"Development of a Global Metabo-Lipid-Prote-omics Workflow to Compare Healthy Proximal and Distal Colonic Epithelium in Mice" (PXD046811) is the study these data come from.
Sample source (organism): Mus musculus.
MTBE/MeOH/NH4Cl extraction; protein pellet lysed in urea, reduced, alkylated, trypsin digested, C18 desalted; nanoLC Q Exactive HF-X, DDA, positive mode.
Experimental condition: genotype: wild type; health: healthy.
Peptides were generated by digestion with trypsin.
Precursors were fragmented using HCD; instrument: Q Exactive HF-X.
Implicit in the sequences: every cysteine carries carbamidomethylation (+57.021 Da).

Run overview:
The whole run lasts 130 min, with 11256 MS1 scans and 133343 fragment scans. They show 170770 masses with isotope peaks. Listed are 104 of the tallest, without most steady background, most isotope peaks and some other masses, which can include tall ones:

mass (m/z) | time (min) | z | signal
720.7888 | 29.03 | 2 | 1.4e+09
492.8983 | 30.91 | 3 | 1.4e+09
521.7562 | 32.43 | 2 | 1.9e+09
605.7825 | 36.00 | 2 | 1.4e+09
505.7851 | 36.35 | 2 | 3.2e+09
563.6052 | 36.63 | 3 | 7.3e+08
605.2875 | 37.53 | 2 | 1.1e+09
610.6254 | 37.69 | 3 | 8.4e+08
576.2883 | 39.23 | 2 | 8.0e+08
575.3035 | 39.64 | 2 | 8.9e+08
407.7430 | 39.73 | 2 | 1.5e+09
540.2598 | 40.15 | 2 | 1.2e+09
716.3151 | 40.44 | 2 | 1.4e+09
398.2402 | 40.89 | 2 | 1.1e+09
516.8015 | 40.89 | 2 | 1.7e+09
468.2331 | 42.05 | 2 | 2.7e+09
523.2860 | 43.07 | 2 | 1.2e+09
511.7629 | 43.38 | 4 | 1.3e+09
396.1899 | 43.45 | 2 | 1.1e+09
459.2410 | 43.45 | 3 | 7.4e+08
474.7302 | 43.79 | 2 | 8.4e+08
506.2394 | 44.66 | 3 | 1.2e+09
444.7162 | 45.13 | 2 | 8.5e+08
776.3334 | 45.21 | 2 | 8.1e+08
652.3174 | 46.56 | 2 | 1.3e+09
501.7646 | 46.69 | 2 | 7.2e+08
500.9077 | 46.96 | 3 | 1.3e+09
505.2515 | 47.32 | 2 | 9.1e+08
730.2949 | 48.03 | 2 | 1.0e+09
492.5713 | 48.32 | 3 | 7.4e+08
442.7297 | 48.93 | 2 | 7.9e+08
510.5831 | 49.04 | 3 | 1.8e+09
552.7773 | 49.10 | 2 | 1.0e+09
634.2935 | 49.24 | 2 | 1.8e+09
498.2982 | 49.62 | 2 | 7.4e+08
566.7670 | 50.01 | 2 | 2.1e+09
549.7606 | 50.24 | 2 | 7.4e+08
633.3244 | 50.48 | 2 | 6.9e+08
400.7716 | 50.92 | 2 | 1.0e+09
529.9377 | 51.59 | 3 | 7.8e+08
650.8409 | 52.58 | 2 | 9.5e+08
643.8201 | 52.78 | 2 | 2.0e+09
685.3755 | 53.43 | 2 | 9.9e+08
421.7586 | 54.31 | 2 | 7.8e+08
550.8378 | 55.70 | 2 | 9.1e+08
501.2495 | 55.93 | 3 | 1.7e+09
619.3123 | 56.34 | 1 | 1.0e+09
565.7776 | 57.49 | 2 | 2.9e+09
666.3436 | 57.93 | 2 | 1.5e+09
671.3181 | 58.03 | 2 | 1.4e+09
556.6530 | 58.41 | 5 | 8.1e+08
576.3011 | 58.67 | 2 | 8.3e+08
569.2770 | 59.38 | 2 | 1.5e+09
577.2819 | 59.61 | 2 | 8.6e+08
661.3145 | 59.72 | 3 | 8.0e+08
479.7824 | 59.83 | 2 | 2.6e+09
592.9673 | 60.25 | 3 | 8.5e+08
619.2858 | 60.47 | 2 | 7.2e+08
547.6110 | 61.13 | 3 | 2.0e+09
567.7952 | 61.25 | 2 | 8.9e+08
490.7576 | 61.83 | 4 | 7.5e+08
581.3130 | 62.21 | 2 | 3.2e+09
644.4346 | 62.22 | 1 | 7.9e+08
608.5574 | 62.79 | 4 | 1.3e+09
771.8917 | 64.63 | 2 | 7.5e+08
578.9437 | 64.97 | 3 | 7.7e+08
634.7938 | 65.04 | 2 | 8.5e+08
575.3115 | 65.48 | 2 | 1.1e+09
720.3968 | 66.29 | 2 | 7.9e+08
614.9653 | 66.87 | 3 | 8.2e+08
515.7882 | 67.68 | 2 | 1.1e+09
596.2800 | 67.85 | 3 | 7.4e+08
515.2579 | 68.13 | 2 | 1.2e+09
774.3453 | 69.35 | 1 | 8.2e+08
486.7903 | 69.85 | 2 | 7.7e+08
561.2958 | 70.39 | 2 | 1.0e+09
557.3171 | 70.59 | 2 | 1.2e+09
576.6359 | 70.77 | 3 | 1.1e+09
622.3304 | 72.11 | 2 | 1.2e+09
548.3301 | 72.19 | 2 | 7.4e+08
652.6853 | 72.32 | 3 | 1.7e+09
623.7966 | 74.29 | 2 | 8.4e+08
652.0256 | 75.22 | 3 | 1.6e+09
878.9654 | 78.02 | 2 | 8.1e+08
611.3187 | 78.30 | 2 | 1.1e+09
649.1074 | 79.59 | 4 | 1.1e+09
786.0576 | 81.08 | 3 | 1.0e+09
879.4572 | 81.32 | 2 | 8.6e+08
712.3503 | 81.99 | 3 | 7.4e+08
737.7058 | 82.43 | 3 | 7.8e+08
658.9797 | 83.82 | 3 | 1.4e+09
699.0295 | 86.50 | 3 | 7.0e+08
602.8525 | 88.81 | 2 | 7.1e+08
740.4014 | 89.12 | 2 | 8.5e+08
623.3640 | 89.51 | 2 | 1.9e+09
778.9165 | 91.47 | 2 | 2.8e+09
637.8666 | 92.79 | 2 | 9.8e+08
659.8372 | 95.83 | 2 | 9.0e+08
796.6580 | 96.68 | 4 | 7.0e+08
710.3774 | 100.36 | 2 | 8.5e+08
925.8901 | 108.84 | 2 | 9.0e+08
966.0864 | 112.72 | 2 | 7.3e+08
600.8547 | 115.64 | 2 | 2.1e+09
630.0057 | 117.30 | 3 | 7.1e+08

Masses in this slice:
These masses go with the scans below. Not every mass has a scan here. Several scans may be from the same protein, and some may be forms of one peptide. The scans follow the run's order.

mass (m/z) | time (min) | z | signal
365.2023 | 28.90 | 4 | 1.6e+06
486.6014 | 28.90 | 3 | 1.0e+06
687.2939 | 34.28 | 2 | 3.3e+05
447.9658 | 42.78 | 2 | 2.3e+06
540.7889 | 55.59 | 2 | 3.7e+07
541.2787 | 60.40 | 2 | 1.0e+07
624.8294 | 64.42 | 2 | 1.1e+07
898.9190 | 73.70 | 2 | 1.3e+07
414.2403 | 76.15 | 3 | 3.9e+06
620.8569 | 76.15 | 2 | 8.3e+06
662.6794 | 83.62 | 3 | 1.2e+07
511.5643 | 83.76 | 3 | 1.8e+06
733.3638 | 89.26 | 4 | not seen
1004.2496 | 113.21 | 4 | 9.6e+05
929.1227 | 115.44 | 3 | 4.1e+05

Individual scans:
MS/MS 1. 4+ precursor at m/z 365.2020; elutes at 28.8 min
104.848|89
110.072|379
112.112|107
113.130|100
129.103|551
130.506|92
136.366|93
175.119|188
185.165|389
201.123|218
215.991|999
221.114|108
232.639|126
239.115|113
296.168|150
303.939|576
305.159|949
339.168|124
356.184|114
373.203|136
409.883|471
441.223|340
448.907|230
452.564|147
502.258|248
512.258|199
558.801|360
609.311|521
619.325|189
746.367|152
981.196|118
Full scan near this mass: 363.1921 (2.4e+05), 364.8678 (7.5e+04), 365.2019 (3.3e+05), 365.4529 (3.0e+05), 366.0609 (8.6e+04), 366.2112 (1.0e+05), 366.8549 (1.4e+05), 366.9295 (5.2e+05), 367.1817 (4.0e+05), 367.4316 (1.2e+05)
Assigned peaks: y1 +R at 175.119, y3 +HE at 441.223, y3^2+ at 221.114, y4 +A at 512.258, y5 +P at 609.311, y5^2+ at 305.159, y6 +H at 746.367, y8^2+ +KE at 502.258, y9^2+ +L at 558.801, y11^3+ +VE at 448.907, a2 at 185.165, imm H at 110.072
Top candidate: LVELKEHPAHER [secure]
From: Coatomer subunit beta (Copb1, Q9JIF7)

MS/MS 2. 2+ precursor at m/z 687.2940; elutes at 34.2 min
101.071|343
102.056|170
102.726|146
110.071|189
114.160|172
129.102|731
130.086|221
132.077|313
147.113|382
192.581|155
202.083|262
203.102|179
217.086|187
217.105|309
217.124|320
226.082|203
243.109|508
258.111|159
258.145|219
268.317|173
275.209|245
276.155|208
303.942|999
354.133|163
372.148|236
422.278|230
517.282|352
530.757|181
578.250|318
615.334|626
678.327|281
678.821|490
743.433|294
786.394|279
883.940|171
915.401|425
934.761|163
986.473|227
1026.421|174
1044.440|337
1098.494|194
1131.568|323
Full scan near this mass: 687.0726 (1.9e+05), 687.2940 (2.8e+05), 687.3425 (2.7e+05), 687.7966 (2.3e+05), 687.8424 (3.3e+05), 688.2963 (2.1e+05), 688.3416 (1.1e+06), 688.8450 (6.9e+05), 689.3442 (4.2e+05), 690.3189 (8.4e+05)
Assigned peaks: y1 +K at 147.113, y2 +K at 275.209, y3 +F at 422.278, y7 at 915.401, y8 +E at 1044.440, b2 +SN at 202.083, y1-H2O at 129.102, y1-NH3 at 130.086, y8-H2O at 1026.421, y9-NH3^2+ at 578.250, imm Q at 101.071, imm E at 102.056
Top candidate: SNQESDCMFKK [secure]
From: Glycerol-3-phosphate phosphatase (Pgp, Q8CHP8)

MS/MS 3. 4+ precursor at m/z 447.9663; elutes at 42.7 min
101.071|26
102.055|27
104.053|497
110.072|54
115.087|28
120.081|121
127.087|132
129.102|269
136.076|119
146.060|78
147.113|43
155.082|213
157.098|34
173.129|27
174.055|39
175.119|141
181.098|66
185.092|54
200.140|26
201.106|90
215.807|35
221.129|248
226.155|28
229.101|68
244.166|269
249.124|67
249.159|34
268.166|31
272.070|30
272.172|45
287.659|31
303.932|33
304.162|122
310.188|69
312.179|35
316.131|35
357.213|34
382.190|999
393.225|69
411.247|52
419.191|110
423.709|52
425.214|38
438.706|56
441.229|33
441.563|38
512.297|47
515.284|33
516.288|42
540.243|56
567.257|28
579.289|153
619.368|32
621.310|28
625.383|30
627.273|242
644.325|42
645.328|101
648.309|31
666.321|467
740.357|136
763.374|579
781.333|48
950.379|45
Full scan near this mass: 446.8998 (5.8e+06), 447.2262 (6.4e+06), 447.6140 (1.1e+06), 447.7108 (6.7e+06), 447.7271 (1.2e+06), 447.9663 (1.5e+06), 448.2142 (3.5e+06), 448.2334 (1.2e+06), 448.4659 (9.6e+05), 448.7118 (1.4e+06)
Assigned peaks: no assignments
Top candidate: no reliable match
Part of the spectrum fits: MPSGEFAR (2+, m/z 447.71): y1 at 175.119, b2 at 229.101, b3 at 316.131, y3 at 393.225, y5 at 579.289, y6 at 666.321, y7 at 763.374

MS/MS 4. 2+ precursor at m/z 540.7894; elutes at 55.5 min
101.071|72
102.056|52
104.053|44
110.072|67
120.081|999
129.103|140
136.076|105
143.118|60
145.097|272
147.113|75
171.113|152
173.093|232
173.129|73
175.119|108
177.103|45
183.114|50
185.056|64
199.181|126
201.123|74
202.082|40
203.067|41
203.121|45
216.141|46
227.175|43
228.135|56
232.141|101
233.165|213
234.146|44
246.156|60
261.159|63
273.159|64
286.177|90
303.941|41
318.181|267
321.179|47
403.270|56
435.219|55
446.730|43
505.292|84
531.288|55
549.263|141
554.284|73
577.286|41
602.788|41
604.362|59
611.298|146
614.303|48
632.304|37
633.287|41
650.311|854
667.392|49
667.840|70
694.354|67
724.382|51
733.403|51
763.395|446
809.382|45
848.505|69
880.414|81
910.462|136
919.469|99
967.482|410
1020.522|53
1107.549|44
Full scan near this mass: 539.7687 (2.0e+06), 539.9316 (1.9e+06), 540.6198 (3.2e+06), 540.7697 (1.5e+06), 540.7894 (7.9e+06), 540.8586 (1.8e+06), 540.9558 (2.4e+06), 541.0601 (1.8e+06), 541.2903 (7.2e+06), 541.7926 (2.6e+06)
Assigned peaks: y1 +K at 147.113, y2 +S at 234.146, y3 +S at 321.179, y4 +N at 435.219, y5 +N at 549.263, y6 +T at 650.311, y7 +I at 763.395, y8 +F at 910.462, y9 +G at 967.482, b2 +LG at 171.113, b3 +F at 318.181, y1-H2O at 129.103, y6-H2O at 632.304, y6-NH3 at 633.287, y8-H2O^2+ at 446.730, a2 at 143.118, int NS at 202.082, int FI-CO at 233.165, int FI at 261.159, imm F at 120.081
Top candidate: LGFITNNSSK [secure]
From: Glycerol-3-phosphate phosphatase (Pgp, Q8CHP8)

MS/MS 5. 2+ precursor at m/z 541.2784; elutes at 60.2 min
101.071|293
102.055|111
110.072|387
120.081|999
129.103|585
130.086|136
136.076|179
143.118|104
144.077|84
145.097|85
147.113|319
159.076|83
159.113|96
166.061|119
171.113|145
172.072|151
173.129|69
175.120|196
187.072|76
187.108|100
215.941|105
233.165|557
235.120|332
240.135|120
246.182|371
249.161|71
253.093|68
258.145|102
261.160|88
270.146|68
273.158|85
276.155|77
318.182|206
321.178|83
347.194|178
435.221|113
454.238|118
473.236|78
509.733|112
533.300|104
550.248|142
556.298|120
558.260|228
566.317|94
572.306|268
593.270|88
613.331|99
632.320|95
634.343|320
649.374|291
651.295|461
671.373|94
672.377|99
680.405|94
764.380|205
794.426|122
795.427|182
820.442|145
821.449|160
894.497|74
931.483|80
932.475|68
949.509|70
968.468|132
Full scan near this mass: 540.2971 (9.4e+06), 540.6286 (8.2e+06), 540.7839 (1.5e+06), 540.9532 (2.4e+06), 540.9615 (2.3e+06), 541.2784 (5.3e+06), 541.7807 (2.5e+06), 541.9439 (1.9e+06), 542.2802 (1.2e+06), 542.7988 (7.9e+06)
Against scan 4, the neutral mass is about 0.98 Da heavier. Recurring here: scan 4's b2, b3, y1, y3 and y4. Moved by the same mass: scan 4's y5 to 550.248, y6 to 651.295, y7 to 764.380, y9 to 968.468.
Assigned peaks: y1 +K at 147.113, y3 +SS at 321.178, y4 +N at 435.221, y5 +N(deam) at 550.248, y6 +T at 651.295, y7 +I at 764.380, y9 +GF at 968.468, b2 +LG at 171.113, b3 +F at 318.182, y1-H2O at 129.103, y1-NH3 at 130.086, a2 at 143.118, imm F at 120.081
Top candidate: LGFITN(deam)NSSK [probable]; LGFITNN(deam)SSK [outside chance]
Too few site-determining ions to place the modification firmly.
From: Glycerol-3-phosphate phosphatase (Pgp, Q8CHP8)

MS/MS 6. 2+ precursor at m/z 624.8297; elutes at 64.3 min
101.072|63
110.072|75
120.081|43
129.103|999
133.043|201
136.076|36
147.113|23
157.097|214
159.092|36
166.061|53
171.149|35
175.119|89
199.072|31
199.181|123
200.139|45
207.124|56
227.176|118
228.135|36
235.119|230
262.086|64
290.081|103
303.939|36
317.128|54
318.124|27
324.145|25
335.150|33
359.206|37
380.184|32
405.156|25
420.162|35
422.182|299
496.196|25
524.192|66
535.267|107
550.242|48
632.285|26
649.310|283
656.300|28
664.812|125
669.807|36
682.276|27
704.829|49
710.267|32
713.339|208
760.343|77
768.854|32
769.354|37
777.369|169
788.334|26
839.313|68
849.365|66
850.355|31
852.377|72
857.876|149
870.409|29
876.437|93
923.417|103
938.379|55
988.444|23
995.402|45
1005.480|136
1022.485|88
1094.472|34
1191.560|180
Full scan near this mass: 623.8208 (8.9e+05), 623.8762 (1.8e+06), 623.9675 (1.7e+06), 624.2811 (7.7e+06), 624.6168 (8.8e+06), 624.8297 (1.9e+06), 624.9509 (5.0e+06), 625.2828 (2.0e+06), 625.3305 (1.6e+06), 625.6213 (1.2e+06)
Assigned peaks: y1 +K at 147.113, y8 at 852.377, y9 +A at 923.417, y10 +V at 1022.485, b2 +IL at 227.176, y1-H2O at 129.103, a2 at 199.181
Top candidate: ILVAGDTMDSVK [probable]
From: AP-2 complex subunit alpha-2 (Ap2a2, P17427)

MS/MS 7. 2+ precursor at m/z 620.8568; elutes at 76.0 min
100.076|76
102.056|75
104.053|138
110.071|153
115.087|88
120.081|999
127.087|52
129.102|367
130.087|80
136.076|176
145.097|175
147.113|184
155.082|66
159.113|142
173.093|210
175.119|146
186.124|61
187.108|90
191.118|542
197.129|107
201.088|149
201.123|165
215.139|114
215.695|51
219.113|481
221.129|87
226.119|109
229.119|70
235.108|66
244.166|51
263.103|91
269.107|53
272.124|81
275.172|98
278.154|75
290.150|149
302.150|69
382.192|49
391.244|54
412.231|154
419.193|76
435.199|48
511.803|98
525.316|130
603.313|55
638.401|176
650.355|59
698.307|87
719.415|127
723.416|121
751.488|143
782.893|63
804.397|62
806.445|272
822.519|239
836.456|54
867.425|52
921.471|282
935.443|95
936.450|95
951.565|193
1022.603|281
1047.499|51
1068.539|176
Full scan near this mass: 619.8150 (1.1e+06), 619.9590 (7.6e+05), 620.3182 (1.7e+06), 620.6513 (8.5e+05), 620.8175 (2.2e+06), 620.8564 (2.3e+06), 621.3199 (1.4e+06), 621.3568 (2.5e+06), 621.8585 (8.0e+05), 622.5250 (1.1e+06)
Assigned peaks: y1 +K at 147.113, y3 +GA at 275.172, y4 +H at 412.231, y5 +L at 525.316, y6 +L at 638.401, y7 +L at 751.488, y8 +A at 822.519, y9 +E at 951.565, y10 +A at 1022.603, y10^2+ at 511.803, b2 +AF at 219.113, b3 +A at 290.150, b4 +E at 419.193, b6 +AL at 603.313, y1-H2O at 129.102, y1-NH3 at 130.087, y2-NH3 at 201.123, a2 at 191.118, int AE at 201.088, int AEA at 272.124, imm E at 102.056, imm H at 110.071, imm F at 120.081
Top candidate: AFAEALLLHGAK [secure]
From: 15-hydroxyprostaglandin dehydrogenase [NAD(+)] (Hpgd, Q8VCC1)
Probable second peptide in the scan: ATFDSGTGLLMK (2+, m/z 620.82): b2 at 173.093, y2 at 278.154, y7 at 719.415, y8 at 806.445, y9 at 921.471, y10 at 1068.539

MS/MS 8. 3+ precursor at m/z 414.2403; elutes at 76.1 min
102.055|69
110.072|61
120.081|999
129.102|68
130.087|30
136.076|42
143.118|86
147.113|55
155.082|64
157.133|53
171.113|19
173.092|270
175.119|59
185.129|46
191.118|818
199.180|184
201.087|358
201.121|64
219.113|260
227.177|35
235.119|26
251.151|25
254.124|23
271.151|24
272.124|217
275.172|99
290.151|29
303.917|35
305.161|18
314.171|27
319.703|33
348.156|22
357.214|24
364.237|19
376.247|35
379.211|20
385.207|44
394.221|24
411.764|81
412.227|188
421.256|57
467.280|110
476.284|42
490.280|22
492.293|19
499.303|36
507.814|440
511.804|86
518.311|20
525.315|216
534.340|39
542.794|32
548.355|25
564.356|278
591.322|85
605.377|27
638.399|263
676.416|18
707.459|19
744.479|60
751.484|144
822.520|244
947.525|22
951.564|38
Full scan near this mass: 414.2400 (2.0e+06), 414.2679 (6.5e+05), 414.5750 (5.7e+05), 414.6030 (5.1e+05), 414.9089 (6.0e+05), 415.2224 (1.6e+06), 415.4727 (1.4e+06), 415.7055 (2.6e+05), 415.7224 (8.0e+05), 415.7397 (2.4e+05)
Same neutral mass as scan 7, in a different charge state and at about the same time. Recurring here: scan 7's y3, y4, y5, y6, y7, y8, y9 and y10^2+.
Assigned peaks: y1 +K at 147.113, y3 +GA at 275.172, y4 +H at 412.227, y5 +L at 525.315, y6 +L at 638.399, y6^2+ at 319.703, y7 +L at 751.484, y7^2+ at 376.247, y8 +A at 822.520, y8^2+ at 411.764, y9 +E at 951.564, y9^2+ at 476.284, y10^2+ +A at 511.804, b2 +AF at 219.113, b3 +A at 290.151, y1-H2O at 129.102, y1-NH3 at 130.087, y2-NH3 at 201.121, y4-H2O at 394.221, y9-H2O^2+ at 467.280, a2 at 191.118, int AL-CO at 157.133, int AE-CO at 173.092, int AL at 185.129, int AE at 201.087, int LH at 251.151, int AEA at 272.124, int EAL at 314.171, int FAE at 348.156, int LLH at 364.237, int LHGA at 379.211, int AEAL at 385.207, imm E at 102.055, imm H at 110.072, imm F at 120.081
Top candidate: AFAEALLLHGAK [secure]
From: 15-hydroxyprostaglandin dehydrogenase [NAD(+)] (Hpgd, Q8VCC1)
Probable second peptide in the scan: LINRPIIVFR (3+, m/z 414.27): y1 at 175.119, b2 at 227.177, y3 at 421.256, y4 at 534.340, b6 at 707.459, y6 at 744.479

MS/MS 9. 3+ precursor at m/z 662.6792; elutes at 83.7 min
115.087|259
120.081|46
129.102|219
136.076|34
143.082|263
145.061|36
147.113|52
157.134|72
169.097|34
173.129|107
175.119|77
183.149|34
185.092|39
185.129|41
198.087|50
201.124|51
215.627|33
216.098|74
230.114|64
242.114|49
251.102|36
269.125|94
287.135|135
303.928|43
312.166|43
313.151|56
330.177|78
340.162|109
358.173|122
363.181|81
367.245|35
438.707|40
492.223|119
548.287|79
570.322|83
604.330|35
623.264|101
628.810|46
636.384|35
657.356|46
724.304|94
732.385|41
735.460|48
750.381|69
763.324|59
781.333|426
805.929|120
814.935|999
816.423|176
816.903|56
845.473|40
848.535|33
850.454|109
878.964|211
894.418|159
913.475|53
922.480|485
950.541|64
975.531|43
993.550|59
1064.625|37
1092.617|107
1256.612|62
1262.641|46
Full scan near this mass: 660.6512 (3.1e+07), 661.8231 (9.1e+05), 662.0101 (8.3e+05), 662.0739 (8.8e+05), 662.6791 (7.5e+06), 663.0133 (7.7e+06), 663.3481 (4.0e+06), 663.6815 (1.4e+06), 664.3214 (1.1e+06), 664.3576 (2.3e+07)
Assigned peaks: y1 +R at 175.119, y3 +MG at 363.181, y4 +E at 492.223, y5 +M at 623.264, y7 +GT at 781.333, y8 +L at 894.418, y15^2+ at 814.935, y16^2+ +A at 850.454, y17^2+ +G at 878.964, y18^2+ +S at 922.480, b2 +AA at 143.082, b3 +S at 230.114, b4 +G at 287.135, b5 +A at 358.173, b11 at 993.550, b12 +V at 1092.617, y7-H2O at 763.324, y8-H2O^2+ at 438.707, y15-H2O^2+ at 805.929, y18-H2O^2+ at 913.475, b4-H2O at 269.125, b5-H2O at 340.162, b11-H2O at 975.531, a2 at 115.087, a5 at 330.177, a12 at 1064.625, int SG at 145.061, int AP at 169.097, int TV-CO at 173.129, int ASG-H2O at 198.087, int TV at 201.124, int ASG at 216.098, int SGAP at 313.151, int PLR at 367.245, int PLRPAT at 636.384
Top candidate: AASGAPLRPATVLGTMEMGR [secure]
From: Aflatoxin B1 aldehyde reductase member 2 (Akr7a2, Q8CG76)

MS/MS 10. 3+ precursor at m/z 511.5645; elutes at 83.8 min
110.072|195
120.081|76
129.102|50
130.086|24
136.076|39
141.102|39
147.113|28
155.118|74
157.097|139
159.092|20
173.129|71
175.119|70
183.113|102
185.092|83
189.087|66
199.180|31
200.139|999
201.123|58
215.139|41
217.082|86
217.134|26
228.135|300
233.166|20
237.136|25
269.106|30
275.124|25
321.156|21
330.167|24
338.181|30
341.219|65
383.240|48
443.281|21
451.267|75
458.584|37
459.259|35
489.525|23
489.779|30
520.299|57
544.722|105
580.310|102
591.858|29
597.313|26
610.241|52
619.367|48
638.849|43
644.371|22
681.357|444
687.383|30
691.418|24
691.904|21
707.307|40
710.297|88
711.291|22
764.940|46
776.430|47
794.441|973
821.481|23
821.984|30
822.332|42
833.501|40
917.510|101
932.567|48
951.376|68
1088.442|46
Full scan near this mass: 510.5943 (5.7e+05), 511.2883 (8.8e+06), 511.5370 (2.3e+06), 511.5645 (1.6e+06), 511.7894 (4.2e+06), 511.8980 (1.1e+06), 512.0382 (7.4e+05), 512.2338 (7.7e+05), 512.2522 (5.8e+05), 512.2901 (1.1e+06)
Assigned peaks: y1 +R at 175.119, y4 +WCW at 707.307, y5 +D at 822.332, y6 +E at 951.376, y7 +H at 1088.442, y7^2+ at 544.722, y8^2+ +M at 610.241, y10^2+ +SI at 710.297, b2 +IS at 201.123, b2-H2O at 183.113, a2 at 173.129, imm H at 110.072, imm W at 159.092
Top candidate: ISIMHEDWCWR [secure]
From: BOS complex subunit NOMO1 (Nomo1, Q6GQT9)

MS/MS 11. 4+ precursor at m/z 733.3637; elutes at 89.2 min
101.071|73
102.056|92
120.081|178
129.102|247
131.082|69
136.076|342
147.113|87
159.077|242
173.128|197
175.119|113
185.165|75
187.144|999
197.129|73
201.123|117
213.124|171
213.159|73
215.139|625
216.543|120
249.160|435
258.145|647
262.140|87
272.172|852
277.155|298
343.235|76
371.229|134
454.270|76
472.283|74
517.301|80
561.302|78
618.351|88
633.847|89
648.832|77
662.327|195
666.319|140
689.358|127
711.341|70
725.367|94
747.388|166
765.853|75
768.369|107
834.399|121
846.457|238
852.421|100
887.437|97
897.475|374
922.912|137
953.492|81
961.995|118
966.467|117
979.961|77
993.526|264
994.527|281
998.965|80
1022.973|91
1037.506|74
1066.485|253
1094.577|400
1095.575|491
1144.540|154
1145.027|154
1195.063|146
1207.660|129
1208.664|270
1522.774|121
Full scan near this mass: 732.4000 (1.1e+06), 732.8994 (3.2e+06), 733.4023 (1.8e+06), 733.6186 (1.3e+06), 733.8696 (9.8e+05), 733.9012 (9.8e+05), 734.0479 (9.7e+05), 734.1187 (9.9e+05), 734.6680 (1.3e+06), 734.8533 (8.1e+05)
Assigned peaks: y1 +K at 147.113, y15^2+ at 922.912, y17^2+ +SL at 1022.973, y18^2+ +S at 1066.485, y20^2+ +GV at 1144.540, y21^2+ +T at 1195.063, b2 +TI at 215.139, y1-H2O at 129.102, b2-H2O at 197.129, a2 at 187.144, imm Q at 101.071, imm E at 102.056, imm F at 120.081
Top candidate: TILTLTGVSSLEDVKSNQESDCMFKK [probable]
From: Glycerol-3-phosphate phosphatase (Pgp, Q8CHP8)
Probable second peptide in the scan: SAVITFVETGVVDK (2+, m/z 732.90): b2 at 159.077, b3 at 258.145, y2 at 262.140, b4 at 371.229, y5 at 517.301, y6 at 618.351, y7 at 747.388, y8 at 846.457, y9 at 993.526, y10 at 1094.577, y11 at 1207.660

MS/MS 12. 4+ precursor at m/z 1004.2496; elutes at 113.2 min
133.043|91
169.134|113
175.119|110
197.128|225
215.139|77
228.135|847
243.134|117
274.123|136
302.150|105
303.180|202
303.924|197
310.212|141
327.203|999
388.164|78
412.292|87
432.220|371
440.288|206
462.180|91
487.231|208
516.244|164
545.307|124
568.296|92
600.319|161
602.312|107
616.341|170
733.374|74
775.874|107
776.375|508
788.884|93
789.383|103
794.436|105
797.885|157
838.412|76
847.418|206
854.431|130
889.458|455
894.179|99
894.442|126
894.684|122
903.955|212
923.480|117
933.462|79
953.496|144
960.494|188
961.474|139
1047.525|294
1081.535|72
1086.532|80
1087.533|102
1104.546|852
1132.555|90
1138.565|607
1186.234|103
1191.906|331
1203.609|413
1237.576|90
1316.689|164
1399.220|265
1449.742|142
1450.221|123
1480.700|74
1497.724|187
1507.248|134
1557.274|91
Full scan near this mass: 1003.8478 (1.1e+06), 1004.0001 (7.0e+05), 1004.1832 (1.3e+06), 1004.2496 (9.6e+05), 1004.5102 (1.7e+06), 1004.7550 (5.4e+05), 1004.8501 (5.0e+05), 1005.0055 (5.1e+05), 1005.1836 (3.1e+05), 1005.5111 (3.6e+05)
Assigned peaks: y6 at 794.436, y7 +E at 923.480, y20^2+ at 1237.576, y23^2+ +PIL at 1399.220, y24^2+ +T at 1449.742, y25^2+ +D at 1507.248, y29^3+ at 1138.565, y30^3+ +C at 1191.906, b2 +LN at 228.135, b3 +V at 327.203, b4 +I at 440.288, b5 +C at 600.319, y12-H2O at 1497.724, b26-NH3^2+ at 1480.700, a4 at 412.292, int PGF at 302.150, int CPGF at 462.180, int NVIC at 487.231, int PGFVD at 516.244, imm C(cam) at 133.043
Top candidate: LNVICPGFVDTPILESIEKEENMGQYIEYKDQIK isolated at M+1 [uncertain]; LNVICPGFVDTPILESIEKEEN(deam)MGQYIEYKDQIK [outside chance]; LNVICPGFVDTPILESIEKEENMGQ(deam)YIEYKDQIK [outside chance]
A deamidated peptide is hard to tell from a heavier isotope of the unmodified one.
From: 15-hydroxyprostaglandin dehydrogenase [NAD(+)] (Hpgd, Q8VCC1)

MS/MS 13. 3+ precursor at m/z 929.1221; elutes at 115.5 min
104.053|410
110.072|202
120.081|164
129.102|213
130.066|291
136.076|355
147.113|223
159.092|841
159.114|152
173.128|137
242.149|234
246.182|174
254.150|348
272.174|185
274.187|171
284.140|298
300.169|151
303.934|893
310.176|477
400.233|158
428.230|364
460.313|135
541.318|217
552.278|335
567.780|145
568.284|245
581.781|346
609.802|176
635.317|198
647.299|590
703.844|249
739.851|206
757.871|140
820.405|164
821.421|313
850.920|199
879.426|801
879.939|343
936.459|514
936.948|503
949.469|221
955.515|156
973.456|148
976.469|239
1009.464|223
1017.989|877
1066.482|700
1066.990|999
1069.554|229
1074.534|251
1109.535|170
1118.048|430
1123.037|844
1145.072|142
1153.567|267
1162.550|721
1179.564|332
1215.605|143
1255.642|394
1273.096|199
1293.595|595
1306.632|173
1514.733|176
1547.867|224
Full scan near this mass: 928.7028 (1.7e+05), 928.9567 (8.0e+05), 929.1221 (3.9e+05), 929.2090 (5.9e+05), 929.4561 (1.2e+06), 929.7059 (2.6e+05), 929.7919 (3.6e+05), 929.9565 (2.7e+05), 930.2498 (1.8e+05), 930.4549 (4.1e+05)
Assigned peaks: y2 +VR at 274.187, y5 +MTE at 635.317, y7 +SV at 821.421, y8 +Q at 949.469, y11 +EDI at 1306.632, y16^2+ at 973.456, y18^2+ +GE at 1066.482, y19^2+ +L at 1123.037, y20^2+ +I at 1179.564, b3 +GAL at 242.149, b4 +W at 428.230, b5 +I at 541.318, b18-NH3^2+ at 1017.989, a4 at 400.233, imm M at 104.053, imm Y at 136.076, imm W at 159.092, y18^2+ isotope at 1066.990
Top candidate: GALWILGEYCSTKEDIQSVMTEVR [probable]
From: Coatomer subunit beta (Copb1, Q9JIF7)

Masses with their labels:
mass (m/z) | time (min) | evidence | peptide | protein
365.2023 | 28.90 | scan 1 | LVELKEHPAHER | Copb1
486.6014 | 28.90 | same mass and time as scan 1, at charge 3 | LVELKEHPAHER | Copb1
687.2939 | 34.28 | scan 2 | SNQESDCMFKK | Pgp
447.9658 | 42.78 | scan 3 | not assigned | -
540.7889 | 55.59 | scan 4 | LGFITNNSSK | Pgp
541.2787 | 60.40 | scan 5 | LGFITN(deam)NSSK (site uncertain) | Pgp
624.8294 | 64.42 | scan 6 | ILVAGDTMDSVK | Ap2a2
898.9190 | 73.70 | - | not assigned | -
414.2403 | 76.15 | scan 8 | AFAEALLLHGAK | Hpgd
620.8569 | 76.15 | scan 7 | AFAEALLLHGAK | Hpgd
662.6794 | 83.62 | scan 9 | AASGAPLRPATVLGTMEMGR | Akr7a2
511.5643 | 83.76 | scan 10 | ISIMHEDWCWR | Nomo1
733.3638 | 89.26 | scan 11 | TILTLTGVSSLEDVKSNQESDCMFKK | Pgp
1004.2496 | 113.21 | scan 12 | LNVICPGFVDTPILESIEKEENMGQYIEYKDQIK isolated at M+1 (uncertain) | Hpgd
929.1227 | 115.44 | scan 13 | GALWILGEYCSTKEDIQSVMTEVR | Copb1

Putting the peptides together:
- Scans 1 and 13: 2 peptides of Coatomer subunit beta (Copb1, Q9JIF7). These scans cover residues 305-316 and 457-480 of its 953 residues.
- Scans 2, 4, 5 and 11: 3 peptides of Glycerol-3-phosphate phosphatase (Pgp, Q8CHP8). These scans cover residues 63-72 and 276-301 of its 321 residues.
- Scans 7, 8 and 12: 2 peptides of 15-hydroxyprostaglandin dehydrogenase [NAD(+)] (Hpgd, Q8VCC1). These scans cover residues 20-31 and 178-211 of its 269 residues.